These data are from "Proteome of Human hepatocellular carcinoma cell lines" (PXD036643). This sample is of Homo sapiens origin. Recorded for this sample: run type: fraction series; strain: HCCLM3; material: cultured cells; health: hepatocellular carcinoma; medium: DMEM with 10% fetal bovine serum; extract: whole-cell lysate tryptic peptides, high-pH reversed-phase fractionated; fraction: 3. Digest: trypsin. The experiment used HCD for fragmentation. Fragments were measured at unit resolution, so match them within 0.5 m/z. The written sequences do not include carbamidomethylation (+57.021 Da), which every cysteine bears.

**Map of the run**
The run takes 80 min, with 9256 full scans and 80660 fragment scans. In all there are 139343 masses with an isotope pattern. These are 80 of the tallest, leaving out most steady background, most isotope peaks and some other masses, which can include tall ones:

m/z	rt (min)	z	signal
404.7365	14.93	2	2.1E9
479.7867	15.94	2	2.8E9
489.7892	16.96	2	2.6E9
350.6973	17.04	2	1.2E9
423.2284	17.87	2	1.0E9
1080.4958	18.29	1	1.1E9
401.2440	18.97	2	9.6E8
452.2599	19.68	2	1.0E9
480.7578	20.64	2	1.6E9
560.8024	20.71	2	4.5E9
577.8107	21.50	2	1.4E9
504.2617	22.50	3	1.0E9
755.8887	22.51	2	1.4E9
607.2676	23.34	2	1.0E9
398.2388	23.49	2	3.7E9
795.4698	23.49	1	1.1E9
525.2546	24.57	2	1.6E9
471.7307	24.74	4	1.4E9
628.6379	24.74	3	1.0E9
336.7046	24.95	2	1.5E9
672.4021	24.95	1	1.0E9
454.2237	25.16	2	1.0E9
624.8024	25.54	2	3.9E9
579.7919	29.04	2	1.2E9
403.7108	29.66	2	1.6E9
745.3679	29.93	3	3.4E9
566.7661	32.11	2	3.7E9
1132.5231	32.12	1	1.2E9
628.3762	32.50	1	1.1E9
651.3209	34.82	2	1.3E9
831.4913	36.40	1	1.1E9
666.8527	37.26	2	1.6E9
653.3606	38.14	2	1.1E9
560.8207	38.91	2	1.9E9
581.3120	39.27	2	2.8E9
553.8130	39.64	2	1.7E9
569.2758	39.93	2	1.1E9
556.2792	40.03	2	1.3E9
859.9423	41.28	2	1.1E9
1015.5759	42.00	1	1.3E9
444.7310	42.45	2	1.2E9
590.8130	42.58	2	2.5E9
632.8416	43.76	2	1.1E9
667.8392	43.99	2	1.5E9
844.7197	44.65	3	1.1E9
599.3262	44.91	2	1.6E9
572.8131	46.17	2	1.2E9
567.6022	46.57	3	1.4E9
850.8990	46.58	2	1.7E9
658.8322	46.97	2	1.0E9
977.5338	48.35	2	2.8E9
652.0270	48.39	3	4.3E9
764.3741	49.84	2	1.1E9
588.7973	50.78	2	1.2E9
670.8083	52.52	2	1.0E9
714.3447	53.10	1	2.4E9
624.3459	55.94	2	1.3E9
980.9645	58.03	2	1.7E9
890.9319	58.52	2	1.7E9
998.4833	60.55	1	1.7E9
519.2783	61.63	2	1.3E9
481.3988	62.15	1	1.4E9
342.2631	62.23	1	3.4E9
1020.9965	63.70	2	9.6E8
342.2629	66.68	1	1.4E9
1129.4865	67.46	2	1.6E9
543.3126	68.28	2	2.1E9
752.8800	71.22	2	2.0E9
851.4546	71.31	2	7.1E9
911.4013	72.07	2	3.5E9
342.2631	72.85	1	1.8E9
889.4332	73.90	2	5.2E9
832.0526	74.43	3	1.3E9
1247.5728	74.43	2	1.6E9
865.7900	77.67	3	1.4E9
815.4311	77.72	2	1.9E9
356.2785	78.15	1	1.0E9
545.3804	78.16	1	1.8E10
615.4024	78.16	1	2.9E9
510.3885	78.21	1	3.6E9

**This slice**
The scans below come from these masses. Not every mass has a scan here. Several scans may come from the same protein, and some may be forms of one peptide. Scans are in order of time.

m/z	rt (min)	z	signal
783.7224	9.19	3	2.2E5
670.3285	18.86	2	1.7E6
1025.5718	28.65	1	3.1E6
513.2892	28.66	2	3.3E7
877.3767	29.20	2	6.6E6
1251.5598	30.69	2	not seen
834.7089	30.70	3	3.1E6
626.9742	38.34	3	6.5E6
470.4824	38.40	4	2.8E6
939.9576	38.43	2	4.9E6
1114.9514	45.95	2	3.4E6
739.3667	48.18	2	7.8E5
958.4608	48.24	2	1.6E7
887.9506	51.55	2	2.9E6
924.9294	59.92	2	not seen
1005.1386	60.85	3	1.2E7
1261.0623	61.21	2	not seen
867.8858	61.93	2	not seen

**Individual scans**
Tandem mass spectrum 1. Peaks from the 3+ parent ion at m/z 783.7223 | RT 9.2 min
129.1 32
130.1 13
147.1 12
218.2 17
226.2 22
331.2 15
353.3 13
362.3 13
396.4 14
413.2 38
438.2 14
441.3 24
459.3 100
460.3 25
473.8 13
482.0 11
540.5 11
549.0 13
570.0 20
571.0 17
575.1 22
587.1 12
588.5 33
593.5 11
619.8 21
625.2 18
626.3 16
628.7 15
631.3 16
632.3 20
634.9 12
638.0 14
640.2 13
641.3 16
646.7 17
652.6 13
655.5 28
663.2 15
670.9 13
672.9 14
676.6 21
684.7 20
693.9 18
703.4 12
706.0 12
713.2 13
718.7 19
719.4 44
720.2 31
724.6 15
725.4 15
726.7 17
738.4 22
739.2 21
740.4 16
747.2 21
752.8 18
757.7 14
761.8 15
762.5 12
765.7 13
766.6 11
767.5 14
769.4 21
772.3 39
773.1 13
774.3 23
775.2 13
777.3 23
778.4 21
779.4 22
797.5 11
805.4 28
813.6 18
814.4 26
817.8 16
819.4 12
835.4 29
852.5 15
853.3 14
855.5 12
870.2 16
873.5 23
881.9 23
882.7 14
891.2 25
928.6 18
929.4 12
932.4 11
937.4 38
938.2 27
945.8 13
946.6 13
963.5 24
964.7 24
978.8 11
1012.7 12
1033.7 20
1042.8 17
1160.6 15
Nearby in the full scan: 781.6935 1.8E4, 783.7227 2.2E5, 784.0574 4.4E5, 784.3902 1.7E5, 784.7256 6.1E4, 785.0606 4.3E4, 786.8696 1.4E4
Plausible peptides:
1. QQRPPGGNKPQQHGDHQPGSAK | probable
What each peak is: 147.1 (y1), 218.2 (y2), 362.3 (y4), 459.3 (y5), 724.6 (y7), 693.9 (y13++), 413.2 (b3), 835.4 (b8), 963.5 (b9), 813.6 (b15++), 881.9 (b16++), 588.5 (b16+++), 129.1 (y1-H2O), 703.4 (b7-H2O), 937.4 (b17-H2O++ or b17-NH3++), 460.3 (y5 isotope)

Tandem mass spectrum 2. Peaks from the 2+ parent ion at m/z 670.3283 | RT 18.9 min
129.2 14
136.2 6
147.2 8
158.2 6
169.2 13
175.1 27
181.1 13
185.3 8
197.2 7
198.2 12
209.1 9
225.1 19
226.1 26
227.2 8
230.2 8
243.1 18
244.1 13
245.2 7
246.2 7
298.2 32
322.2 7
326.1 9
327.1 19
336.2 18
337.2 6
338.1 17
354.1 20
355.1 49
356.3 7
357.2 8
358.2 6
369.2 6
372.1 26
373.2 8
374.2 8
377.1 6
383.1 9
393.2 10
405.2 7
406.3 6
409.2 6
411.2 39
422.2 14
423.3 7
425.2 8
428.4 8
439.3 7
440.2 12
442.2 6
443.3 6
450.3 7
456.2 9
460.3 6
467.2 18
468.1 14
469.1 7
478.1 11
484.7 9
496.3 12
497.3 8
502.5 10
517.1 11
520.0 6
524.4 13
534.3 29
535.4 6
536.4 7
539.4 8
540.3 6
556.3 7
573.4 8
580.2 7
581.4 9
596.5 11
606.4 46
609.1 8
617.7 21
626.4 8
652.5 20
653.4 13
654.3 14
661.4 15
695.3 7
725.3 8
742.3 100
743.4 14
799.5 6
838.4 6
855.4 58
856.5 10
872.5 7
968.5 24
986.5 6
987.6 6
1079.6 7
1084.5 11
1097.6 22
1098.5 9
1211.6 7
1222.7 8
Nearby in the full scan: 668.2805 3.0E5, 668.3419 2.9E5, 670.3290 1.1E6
Plausible peptides:
1. QNELIAHCQAR | confident
What each peak is: 175.1 (y1), 246.2 (y2), 374.2 (y3), 534.3 (y4), 336.2 (y5++), 742.3 (y6), 855.4 (y7), 428.4 (y7++), 968.5 (y8), 484.7 (y8++), 1097.6 (y9), 1211.6 (y10), 606.4 (y10++), 243.1 (b2), 372.1 (b3), 357.2 (y3-NH3), 654.3 (y5-NH3), 725.3 (y6-NH3), 838.4 (y7-NH3), 1079.6 (y9-H2O), 225.1 (b2-H2O), 226.1 (b2-NH3), 354.1 (b3-H2O), 355.1 (b3-NH3), 467.2 (b4-H2O), 580.2 (b5-H2O), 581.4 (b5-NH3), 661.4 (parent-H2O++), 356.3 (b3-NH3 isotope), 373.2 (b3 isotope), 535.4 (y4 isotope), 743.4 (y6 isotope), 856.5 (y7 isotope), 1098.5 (y9 isotope)

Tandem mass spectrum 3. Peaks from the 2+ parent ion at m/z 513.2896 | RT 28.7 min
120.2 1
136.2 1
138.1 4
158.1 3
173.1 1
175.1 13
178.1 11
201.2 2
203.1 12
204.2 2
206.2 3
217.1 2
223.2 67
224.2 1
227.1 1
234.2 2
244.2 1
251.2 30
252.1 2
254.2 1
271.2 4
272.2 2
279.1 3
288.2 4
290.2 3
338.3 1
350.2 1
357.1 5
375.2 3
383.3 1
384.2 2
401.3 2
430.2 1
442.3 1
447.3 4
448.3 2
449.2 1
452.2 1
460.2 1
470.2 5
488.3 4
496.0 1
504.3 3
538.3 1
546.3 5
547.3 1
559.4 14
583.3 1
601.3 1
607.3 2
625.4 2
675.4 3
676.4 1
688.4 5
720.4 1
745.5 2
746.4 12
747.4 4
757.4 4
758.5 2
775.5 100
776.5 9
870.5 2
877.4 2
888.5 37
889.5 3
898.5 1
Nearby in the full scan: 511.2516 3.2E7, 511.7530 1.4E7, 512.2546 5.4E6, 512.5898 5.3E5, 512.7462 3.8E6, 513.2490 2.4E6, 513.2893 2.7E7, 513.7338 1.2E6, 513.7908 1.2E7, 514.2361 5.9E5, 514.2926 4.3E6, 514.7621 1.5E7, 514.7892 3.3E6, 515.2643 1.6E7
Plausible peptides:
1. HLSTGELLR | confident
What each peak is: 175.1 (y1), 288.2 (y2), 688.4 (y6), 775.5 (y7), 888.5 (y8), 251.2 (b2), 158.1 (y1-NH3), 271.2 (y2-NH3), 757.4 (y7-H2O), 870.5 (y8-H2O), 223.2 (a2), 504.3 (parent-H2O++), 776.5 (y7 isotope), 889.5 (y8 isotope)

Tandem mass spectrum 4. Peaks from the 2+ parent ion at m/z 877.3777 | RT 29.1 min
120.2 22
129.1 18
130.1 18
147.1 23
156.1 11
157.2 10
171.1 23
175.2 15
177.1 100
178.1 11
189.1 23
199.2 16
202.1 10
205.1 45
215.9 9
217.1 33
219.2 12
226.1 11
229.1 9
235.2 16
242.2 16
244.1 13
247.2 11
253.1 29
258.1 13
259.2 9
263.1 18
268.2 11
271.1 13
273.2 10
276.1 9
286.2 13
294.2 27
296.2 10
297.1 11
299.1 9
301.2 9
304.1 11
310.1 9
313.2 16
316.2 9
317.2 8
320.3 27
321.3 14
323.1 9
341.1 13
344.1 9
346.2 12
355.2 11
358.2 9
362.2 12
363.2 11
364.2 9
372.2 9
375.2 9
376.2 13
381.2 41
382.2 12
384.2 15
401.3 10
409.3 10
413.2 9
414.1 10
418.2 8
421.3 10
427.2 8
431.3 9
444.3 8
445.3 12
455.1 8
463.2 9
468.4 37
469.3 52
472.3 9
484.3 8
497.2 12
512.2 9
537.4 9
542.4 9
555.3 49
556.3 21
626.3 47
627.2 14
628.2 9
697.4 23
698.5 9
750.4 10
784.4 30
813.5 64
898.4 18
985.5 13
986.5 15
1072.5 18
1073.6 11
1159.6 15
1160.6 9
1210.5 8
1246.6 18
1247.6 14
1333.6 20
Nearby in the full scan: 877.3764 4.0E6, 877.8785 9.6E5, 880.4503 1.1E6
Plausible peptides:
1. GFDTSSSSSNSAASSSFK | confident
What each peak is: 147.1 (y1), 294.2 (y2), 381.2 (y3), 468.4 (y4), 555.3 (y5), 626.3 (y6), 697.4 (y7), 784.4 (y8), 898.4 (y9), 985.5 (y10), 1072.5 (y11), 1159.6 (y12), 1246.6 (y13), 1333.6 (y14), 205.1 (b2), 320.3 (b3), 421.3 (b4), 129.1 (y1-H2O), 177.1 (a2), 120.2 (F immonium), 382.2 (y3 isotope), 556.3 (y5 isotope), 627.2 (y6 isotope), 698.5 (y7 isotope), 1073.6 (y11 isotope), 1160.6 (y12 isotope), 1247.6 (y13 isotope)

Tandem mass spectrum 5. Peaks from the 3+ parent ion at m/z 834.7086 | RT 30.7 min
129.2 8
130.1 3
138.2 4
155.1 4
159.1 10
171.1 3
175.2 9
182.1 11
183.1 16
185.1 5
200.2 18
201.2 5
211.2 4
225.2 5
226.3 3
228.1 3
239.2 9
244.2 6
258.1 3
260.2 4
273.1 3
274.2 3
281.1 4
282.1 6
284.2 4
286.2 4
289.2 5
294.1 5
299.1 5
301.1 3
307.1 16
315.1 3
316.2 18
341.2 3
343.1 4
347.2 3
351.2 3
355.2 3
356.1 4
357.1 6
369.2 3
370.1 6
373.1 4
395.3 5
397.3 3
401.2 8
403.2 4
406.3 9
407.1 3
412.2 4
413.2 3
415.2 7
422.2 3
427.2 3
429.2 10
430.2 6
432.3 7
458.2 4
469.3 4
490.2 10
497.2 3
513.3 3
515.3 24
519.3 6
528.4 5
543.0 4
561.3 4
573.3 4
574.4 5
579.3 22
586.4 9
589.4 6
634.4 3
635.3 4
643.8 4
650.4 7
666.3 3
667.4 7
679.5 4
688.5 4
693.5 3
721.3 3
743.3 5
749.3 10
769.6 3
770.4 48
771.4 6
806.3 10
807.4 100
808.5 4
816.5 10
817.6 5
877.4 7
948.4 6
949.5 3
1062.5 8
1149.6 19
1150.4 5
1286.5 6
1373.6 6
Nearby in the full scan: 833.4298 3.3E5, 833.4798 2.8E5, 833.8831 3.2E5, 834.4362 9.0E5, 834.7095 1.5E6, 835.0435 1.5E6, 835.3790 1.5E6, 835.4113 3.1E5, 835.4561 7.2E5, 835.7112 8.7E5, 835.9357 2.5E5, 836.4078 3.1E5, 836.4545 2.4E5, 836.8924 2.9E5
Plausible peptides:
1. QVASTWNEVNSHSNAQCVSNNR | confident
What each peak is: 175.2 (y1), 289.2 (y2), 403.2 (y3), 490.2 (y4), 589.4 (y5), 749.3 (y6), 948.4 (y8), 1062.5 (y9), 1149.6 (y10), 1286.5 (y11), 643.8 (y11++), 1373.6 (y12), 228.1 (b2), 299.1 (b3), 282.1 (b3-NH3), 369.2 (b4-NH3), 469.3 (b5-H2O), 770.4 (b7-NH3), 200.2 (a2), 159.1 (W immonium), 771.4 (b7-NH3 isotope), 949.5 (y8 isotope), 1150.4 (y10 isotope)

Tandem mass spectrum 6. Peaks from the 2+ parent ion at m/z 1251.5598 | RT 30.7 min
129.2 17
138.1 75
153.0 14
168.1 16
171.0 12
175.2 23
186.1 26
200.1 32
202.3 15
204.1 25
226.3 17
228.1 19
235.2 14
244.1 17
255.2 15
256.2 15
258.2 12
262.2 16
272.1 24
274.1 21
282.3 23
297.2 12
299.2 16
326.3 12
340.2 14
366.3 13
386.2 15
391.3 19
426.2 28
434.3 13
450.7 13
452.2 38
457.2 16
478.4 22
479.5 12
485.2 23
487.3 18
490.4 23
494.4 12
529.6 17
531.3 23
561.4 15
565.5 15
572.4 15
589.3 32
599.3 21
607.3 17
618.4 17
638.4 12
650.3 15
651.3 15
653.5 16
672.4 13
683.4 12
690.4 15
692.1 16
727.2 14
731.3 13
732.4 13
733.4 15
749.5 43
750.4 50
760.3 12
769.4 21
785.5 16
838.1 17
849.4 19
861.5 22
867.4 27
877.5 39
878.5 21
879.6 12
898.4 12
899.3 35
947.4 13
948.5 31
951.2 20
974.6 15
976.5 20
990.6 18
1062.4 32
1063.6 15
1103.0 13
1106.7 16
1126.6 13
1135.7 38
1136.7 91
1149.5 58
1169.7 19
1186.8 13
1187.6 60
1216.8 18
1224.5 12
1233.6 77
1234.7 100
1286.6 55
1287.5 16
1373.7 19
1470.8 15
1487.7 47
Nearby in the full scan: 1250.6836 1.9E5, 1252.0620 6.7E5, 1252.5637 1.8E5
The same neutral mass as scan 5, in a different charge state and at about the same time. The peaks in common include that scan's y4, y5, y6, y8, y9, y10, y11 and y12.
Plausible peptides:
1. QVASTWNEVNSHSNAQCVSNNR | confident
What each peak is: 175.2 (y1), 490.4 (y4), 589.3 (y5), 749.5 (y6), 877.5 (y7), 948.5 (y8), 1062.4 (y9), 1149.5 (y10), 1286.6 (y11), 1373.7 (y12), 1487.7 (y13), 1187.6 (y21++), 228.1 (b2), 299.2 (b3), 386.2 (b4), 487.3 (b5), 572.4 (y5-NH3), 732.4 (y6-NH3), 282.3 (b3-NH3), 769.4 (b7-H2O), 898.4 (b8-H2O), 899.3 (b8-NH3), 200.1 (a2), 878.5 (y7 isotope), 1063.6 (y9 isotope), 1287.5 (y11 isotope)

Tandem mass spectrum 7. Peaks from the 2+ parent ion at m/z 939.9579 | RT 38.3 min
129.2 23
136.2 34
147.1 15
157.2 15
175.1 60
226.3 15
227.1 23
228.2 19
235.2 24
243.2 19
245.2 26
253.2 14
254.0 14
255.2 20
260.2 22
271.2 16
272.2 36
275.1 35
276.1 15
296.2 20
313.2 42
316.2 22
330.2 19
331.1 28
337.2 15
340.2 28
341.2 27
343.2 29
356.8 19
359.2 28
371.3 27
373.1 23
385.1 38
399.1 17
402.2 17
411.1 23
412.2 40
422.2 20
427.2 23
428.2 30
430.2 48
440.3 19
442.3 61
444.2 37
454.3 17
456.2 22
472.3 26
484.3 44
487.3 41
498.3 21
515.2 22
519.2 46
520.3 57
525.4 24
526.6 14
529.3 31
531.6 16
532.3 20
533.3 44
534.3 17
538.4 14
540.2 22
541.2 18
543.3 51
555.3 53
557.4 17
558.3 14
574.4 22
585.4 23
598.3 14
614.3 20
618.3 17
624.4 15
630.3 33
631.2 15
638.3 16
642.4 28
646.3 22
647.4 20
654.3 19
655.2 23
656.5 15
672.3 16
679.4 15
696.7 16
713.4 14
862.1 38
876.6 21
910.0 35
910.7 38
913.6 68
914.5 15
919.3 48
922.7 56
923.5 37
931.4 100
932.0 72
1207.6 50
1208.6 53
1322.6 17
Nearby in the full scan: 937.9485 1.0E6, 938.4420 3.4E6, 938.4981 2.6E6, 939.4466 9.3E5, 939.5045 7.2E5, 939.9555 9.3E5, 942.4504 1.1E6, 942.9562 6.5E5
Plausible peptides:
1. RRDEDMLYSPELAQR | confident
What each peak is: 175.1 (y1), 487.3 (y4), 713.4 (y6), 1207.6 (y10), 1322.6 (y11), 862.1 (y14++), 313.2 (b2), 428.2 (b3), 557.4 (b4), 672.3 (b5), 157.2 (y1-H2O), 598.3 (y5-H2O), 296.2 (b2-NH3), 411.1 (b3-NH3), 540.2 (b4-NH3), 654.3 (b5-H2O), 655.2 (b5-NH3), 129.2 (a1), 931.4 (parent-H2O++), 136.2 (Y immonium)

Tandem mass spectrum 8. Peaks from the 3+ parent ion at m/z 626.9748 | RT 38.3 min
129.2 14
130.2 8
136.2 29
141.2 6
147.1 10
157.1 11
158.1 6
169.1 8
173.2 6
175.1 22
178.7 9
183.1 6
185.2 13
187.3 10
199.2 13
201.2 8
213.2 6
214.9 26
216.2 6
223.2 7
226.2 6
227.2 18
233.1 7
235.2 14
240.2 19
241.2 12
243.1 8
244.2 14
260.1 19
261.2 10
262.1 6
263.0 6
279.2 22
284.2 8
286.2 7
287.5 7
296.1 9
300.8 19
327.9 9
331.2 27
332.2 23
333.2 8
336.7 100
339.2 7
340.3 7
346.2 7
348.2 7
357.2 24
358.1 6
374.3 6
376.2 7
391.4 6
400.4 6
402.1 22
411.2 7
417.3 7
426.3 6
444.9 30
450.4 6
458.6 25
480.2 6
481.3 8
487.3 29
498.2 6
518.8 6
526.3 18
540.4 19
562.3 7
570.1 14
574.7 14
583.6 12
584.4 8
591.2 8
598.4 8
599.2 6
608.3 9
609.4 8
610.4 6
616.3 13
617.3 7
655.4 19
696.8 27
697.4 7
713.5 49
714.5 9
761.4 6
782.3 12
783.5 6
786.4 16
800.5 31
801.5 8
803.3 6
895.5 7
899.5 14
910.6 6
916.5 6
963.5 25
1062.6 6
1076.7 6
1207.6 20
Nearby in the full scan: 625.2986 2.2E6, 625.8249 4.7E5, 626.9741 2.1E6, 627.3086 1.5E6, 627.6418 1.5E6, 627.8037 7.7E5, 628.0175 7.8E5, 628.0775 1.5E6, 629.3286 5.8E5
Same neutral mass as scan 7, at another charge and at about the same time. The peaks in common include that scan's y1, y4, y6 and y10.
Plausible peptides:
1. RRDEDMLYSPELAQR | confident
What each peak is: 175.1 (y1), 374.3 (y3), 487.3 (y4), 244.2 (y4++), 616.3 (y5), 713.5 (y6), 800.5 (y7), 963.5 (y8), 1076.7 (y9), 1207.6 (y10), 214.9 (b3++), 279.2 (b4++), 336.7 (b5++), 803.3 (b6), 402.1 (b6++), 916.5 (b7), 583.6 (b9++), 696.8 (b11++), 286.2 (y2-NH3), 786.4 (b6-NH3), 129.2 (a1), 400.4 (a3), 157.1 (y1-H2O or b2++), 357.2 (y3-NH3 or y6++), 540.4 (b8++ or b4-NH3), 136.2 (Y immonium), 617.3 (y5 isotope), 714.5 (y6 isotope), 801.5 (y7 isotope)

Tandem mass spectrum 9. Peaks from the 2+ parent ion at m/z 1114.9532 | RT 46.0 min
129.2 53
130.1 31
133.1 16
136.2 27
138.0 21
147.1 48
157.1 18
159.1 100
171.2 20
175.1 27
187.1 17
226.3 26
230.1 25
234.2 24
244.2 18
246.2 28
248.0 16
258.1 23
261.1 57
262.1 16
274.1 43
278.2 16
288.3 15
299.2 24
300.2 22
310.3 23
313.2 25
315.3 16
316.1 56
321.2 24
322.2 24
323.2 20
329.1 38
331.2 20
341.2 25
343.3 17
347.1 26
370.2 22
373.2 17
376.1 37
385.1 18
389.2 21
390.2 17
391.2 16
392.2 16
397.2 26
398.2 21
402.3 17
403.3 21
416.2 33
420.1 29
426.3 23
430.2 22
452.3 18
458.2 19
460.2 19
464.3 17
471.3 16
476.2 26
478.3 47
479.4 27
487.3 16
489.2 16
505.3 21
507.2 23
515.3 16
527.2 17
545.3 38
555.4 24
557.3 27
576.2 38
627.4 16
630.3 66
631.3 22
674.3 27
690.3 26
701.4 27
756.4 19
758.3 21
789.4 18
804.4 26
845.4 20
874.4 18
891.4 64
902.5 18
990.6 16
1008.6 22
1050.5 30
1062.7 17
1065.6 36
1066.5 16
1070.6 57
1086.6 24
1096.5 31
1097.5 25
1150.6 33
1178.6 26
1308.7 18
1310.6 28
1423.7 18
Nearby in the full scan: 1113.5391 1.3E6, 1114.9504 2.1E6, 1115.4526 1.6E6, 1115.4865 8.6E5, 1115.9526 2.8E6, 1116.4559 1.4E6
Plausible peptides:
1. IGSWECSVCCVSNNAEDNK | confident
What each peak is: 147.1 (y1), 261.1 (y2), 376.1 (y3), 505.3 (y4), 576.2 (y5), 690.3 (y6), 804.4 (y7), 891.4 (y8), 990.6 (y9), 1150.6 (y10), 1310.6 (y11), 171.2 (b2), 258.1 (b3), 129.2 (y1-H2O), 874.4 (y8-NH3), 426.3 (b4-H2O), 555.4 (b5-H2O), 230.1 (a3), 416.2 (a4), 545.3 (a5), 159.1 (W immonium)

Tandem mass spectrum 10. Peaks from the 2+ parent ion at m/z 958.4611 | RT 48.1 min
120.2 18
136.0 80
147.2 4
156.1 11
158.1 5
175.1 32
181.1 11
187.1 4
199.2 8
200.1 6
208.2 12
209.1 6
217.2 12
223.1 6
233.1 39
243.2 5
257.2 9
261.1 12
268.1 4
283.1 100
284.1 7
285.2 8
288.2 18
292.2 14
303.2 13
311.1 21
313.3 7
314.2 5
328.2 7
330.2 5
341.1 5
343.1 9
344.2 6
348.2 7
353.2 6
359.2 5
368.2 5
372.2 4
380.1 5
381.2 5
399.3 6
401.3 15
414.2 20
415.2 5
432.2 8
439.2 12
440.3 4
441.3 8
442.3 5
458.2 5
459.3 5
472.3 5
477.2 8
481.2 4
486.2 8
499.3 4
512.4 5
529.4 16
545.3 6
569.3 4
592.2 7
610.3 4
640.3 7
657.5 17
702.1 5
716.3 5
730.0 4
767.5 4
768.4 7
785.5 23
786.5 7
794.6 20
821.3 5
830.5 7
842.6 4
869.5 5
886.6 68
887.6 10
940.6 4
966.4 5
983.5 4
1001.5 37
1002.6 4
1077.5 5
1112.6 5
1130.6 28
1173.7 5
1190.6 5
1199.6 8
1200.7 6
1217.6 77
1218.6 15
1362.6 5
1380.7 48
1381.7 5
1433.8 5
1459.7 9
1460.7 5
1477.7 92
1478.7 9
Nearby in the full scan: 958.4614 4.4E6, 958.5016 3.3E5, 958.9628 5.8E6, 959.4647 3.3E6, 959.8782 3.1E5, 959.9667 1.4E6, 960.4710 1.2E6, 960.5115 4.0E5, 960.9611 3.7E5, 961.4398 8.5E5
Plausible peptides:
1. FYQPYSEDTQQQIIR | confident
What each peak is: 175.1 (y1), 288.2 (y2), 401.3 (y3), 529.4 (y4), 657.5 (y5), 785.5 (y6), 886.6 (y7), 1001.5 (y8), 1130.6 (y9), 1217.6 (y10), 1380.7 (y11), 1477.7 (y12), 311.1 (b2), 439.2 (b3), 158.1 (y1-NH3), 512.4 (y4-NH3), 640.3 (y5-NH3), 767.5 (y6-H2O), 869.5 (y7-NH3), 983.5 (y8-H2O), 1112.6 (y9-H2O), 1199.6 (y10-H2O), 1362.6 (y11-H2O), 1459.7 (y12-H2O), 794.6 (y13-H2O++), 283.1 (a2), 136.0 (Y immonium), 440.3 (b3 isotope), 786.5 (y6 isotope), 887.6 (y7 isotope), 1002.6 (y8 isotope), 1200.7 (y10-H2O isotope), 1218.6 (y10 isotope), 1381.7 (y11 isotope), 1478.7 (y12 isotope)

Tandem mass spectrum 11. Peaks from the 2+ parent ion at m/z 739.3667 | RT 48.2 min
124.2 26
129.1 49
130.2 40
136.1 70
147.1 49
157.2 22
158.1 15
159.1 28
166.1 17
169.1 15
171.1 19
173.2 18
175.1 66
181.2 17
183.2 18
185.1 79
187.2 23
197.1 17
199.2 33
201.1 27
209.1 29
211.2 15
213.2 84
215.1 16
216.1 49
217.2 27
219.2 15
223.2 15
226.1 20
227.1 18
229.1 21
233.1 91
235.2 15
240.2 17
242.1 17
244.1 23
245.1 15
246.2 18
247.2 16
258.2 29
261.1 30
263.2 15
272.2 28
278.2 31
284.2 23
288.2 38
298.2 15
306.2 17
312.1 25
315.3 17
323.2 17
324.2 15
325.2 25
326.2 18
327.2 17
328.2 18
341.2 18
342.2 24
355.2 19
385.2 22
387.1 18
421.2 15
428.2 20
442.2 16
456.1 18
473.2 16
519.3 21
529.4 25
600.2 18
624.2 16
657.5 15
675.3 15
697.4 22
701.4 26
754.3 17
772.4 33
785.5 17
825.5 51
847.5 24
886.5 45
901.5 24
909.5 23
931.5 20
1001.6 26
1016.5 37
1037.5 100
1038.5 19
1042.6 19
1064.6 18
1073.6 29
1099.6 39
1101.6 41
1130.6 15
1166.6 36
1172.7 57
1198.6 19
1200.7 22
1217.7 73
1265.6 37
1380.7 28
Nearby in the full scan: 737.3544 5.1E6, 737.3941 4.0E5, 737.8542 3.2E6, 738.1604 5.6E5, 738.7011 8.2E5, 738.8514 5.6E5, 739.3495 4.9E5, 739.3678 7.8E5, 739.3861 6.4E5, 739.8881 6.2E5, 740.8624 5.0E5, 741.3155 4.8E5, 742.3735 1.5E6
Relative to scan 10, this peptide measures about 438.19 Da lighter. The peaks in common include that scan's y4, y5, y6, y7, y8, y9, y10 and y11.
Plausible peptides:
1. PYSEDTQQQIIR | confident
What each peak is: 175.1 (y1), 288.2 (y2), 529.4 (y4), 657.5 (y5), 785.5 (y6), 886.5 (y7), 1001.6 (y8), 1130.6 (y9), 1217.7 (y10), 1380.7 (y11), 261.1 (b2), 157.2 (y1-H2O), 1200.7 (y10-NH3), 675.3 (b6-H2O), 931.5 (b8-H2O), 233.1 (a2), 136.1 (Y immonium)

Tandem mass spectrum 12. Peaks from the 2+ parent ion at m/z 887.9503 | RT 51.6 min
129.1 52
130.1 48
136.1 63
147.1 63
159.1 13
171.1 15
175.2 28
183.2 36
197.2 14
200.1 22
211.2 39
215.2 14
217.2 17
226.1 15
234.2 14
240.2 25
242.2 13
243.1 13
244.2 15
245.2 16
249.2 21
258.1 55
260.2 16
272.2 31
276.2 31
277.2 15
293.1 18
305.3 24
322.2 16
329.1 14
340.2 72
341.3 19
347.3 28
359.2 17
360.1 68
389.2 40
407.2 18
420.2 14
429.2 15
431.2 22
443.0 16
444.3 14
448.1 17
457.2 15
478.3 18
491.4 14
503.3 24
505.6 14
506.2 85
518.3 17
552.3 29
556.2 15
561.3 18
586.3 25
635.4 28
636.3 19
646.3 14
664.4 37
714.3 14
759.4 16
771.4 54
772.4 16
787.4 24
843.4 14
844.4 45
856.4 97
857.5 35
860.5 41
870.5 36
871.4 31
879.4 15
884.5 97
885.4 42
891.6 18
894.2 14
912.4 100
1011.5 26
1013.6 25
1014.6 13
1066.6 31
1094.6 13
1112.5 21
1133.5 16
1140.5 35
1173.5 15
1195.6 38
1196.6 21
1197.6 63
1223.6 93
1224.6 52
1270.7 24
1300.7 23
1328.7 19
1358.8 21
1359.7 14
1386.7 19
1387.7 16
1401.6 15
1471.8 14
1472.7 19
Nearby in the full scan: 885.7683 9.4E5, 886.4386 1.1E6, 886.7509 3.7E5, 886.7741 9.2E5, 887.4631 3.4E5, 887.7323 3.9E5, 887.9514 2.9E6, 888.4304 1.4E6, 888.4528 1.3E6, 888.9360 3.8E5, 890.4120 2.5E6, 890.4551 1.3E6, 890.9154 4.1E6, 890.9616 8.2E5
Plausible peptides:
1. GRNEEQGIPLEYLEK | confident
What each peak is: 147.1 (y1), 276.2 (y2), 389.2 (y3), 552.3 (y4), 891.6 (y7), 457.2 (b4), 586.3 (b5), 714.3 (b6), 771.4 (b7), 884.5 (b8), 491.4 (b9++), 1094.6 (b10), 1223.6 (b11), 1386.7 (b12), 129.1 (y1-H2O), 664.4 (y5-NH3), 1300.7 (y11-H2O), 197.2 (b2-NH3), 429.2 (a4), 1471.8 (a13), 136.1 (Y immonium), 772.4 (b7 isotope), 885.4 (b8 isotope), 1224.6 (b11 isotope), 1387.7 (b12 isotope)

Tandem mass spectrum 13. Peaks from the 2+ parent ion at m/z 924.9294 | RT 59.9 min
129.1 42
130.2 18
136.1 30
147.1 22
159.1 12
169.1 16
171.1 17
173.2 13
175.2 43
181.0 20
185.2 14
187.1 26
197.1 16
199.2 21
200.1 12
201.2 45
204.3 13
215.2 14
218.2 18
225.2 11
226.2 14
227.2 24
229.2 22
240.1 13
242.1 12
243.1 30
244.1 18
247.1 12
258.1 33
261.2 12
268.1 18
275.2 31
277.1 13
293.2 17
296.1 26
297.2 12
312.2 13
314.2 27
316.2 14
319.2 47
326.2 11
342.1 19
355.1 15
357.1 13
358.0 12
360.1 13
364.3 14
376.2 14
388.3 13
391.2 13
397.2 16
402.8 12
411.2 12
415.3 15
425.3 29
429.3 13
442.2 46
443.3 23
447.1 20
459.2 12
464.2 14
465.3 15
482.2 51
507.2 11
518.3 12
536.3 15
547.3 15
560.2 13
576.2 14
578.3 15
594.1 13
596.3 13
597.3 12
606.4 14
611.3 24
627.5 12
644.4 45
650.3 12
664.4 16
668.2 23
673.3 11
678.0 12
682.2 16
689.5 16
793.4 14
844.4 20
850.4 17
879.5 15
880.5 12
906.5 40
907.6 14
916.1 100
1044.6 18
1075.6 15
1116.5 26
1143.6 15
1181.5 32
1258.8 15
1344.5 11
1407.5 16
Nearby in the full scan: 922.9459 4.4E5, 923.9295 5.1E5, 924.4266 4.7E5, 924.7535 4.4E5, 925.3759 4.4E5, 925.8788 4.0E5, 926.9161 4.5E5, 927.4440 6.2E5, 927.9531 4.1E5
Plausible peptides: none found

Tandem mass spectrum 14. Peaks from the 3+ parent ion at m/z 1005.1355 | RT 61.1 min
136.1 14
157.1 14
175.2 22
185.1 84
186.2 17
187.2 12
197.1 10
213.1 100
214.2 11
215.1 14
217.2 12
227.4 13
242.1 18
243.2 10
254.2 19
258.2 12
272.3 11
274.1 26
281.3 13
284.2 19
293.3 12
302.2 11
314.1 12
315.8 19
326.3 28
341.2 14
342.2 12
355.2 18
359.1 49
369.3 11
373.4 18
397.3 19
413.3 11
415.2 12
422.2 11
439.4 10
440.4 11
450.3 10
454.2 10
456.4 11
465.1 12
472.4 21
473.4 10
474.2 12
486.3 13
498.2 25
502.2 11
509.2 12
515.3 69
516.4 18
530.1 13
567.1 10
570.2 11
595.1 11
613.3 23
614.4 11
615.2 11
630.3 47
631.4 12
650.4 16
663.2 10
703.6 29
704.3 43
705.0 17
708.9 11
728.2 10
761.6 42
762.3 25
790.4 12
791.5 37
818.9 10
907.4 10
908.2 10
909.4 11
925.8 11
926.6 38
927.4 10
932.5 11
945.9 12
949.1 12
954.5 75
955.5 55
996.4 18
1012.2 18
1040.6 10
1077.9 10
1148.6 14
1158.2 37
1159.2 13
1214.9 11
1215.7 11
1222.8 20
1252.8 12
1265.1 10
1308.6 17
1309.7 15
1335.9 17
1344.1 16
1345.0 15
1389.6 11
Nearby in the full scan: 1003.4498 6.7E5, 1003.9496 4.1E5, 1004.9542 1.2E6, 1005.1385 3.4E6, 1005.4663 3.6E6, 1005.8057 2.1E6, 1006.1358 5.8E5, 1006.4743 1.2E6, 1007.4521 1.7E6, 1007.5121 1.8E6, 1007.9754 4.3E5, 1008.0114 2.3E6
Plausible peptides:
1. LVIASTLYEDGTLDDGEYNPTDDRPSR with an M+1 precursor | probable
What each peak is: 175.2 (y1), 359.1 (y3), 515.3 (y4), 630.3 (y5), 373.4 (y6++), 472.4 (y8++), 704.3 (y12++), 761.6 (y13++), 818.9 (y14++), 954.5 (y17++), 1012.2 (y18++), 1158.2 (y20++), 1265.1 (y22++), 1308.6 (y23++), 1344.1 (y24++), 213.1 (b2), 326.3 (b3), 397.3 (b4), 157.1 (y1-H2O), 613.3 (y5-NH3), 1389.6 (y12-NH3), 185.1 (a2), 136.1 (Y immonium), 516.4 (y4 isotope), 614.4 (y5-NH3 isotope), 631.4 (y5 isotope)

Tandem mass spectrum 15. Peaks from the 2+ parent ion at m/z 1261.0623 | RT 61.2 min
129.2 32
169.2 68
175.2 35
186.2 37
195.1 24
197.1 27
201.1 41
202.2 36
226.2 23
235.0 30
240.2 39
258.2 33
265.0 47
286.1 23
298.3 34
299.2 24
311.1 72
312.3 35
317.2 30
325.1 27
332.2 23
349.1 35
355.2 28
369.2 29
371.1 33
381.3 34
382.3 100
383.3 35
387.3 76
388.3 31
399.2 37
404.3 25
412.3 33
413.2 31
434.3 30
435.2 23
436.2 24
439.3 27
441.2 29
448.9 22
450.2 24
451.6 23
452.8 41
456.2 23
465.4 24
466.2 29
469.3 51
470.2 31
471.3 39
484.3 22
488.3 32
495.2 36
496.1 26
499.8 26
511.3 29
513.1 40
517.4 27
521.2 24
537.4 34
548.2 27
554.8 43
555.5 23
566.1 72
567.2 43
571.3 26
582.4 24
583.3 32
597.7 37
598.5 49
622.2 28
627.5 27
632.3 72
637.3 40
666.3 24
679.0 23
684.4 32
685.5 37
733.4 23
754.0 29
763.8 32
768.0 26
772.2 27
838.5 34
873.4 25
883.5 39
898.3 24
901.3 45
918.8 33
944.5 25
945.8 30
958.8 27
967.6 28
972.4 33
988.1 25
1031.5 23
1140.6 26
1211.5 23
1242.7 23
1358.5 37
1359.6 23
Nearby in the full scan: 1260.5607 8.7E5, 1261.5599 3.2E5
Plausible peptides:
1. EKEPAEGNESSEAPSPVNAMNSFV with an M+1 precursor | probable
What each peak is: 265.0 (y2), 258.2 (b2), 387.3 (b3), 484.3 (b4), 684.4 (b6), 1358.5 (b13), 369.2 (b3-H2O), 666.3 (b6-H2O), 1140.6 (b11-H2O), 456.2 (a4), 466.2 (y4 or b4-H2O), 1359.6 (b13 isotope)

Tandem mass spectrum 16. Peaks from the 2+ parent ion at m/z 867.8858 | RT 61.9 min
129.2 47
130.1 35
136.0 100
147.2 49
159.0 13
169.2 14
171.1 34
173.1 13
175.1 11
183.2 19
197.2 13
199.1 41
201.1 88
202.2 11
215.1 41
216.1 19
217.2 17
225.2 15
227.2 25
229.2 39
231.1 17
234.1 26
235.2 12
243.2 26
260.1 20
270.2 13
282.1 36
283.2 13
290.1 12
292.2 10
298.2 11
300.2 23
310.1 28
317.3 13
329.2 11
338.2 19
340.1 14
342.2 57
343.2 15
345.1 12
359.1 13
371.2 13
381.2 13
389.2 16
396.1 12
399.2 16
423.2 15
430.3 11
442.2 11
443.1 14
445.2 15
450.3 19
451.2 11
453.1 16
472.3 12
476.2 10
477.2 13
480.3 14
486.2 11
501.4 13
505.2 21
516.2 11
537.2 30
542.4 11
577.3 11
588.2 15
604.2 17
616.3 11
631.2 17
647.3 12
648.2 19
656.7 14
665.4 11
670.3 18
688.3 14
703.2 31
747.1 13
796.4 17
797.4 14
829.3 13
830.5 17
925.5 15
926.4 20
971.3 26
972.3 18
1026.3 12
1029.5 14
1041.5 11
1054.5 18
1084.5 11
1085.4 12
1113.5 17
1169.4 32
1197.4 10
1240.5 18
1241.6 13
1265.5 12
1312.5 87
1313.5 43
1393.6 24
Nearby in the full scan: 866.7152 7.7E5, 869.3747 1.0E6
Plausible peptides:
1. DLISHDEMFSDIYK, carrying a sodium ion in place of a proton (+21.982 Da) at an undetermined site | probable
What each peak is: 147.2 (y1), 310.1 (y2), 423.2 (y3), 647.3 (y5), 925.5 (y7), 1054.5 (y8), 1169.4 (y9), 1393.6 (y11), 229.2 (b2), 342.2 (b3), 1312.5 (b11), 129.2 (y1-H2O), 292.2 (y2-H2O), 201.1 (a2), 136.0 (Y immonium), 1313.5 (b11 isotope)

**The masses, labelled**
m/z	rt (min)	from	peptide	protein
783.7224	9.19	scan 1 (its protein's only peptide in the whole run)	QQRPPGGNKPQQHGDHQPGSAK	CTIF (rests on one peptide)
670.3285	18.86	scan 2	QNELIAHCQAR	AKR1A1
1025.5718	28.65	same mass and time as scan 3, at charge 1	HLSTGELLR	AK5
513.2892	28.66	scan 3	HLSTGELLR	AK5
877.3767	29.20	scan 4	GFDTSSSSSNSAASSSFK	NUP153
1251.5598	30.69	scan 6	QVASTWNEVNSHSNAQCVSNNR	PCM1
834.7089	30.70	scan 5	QVASTWNEVNSHSNAQCVSNNR	PCM1
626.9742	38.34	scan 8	RRDEDMLYSPELAQR	WBP11
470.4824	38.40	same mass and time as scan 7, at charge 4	RRDEDMLYSPELAQR	WBP11
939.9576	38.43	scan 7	RRDEDMLYSPELAQR	WBP11
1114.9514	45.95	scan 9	IGSWECSVCCVSNNAEDNK	NUP153
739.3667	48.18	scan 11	PYSEDTQQQIIR	AP3S1
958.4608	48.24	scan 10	FYQPYSEDTQQQIIR	AP3S1
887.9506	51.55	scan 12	GRNEEQGIPLEYLEK	DCK
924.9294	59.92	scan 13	not assigned	-
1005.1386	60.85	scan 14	LVIASTLYEDGTLDDGEYNPTDDRPSR with an M+1 precursor	POLR2H
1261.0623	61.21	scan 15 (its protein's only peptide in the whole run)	EKEPAEGNESSEAPSPVNAMNSFV with an M+1 precursor	NRCAM (rests on one peptide)
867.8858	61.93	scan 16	DLISHDEMFSDIYK, carrying a sodium ion in place of a proton (+21.982 Da) at an undetermined site	TPT1

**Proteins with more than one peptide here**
- Scans 4 and 9: 2 peptides of Nuclear pore complex protein Nup153 (NUP153, P49790). These scans cover residues 794-812 and 887-904 of its 1475 residues.
- Scans 10 and 11: 2 peptides of AP-3 complex subunit sigma-1 (AP3S1, Q92572). These scans cover residues 19-33 of its 193 residues.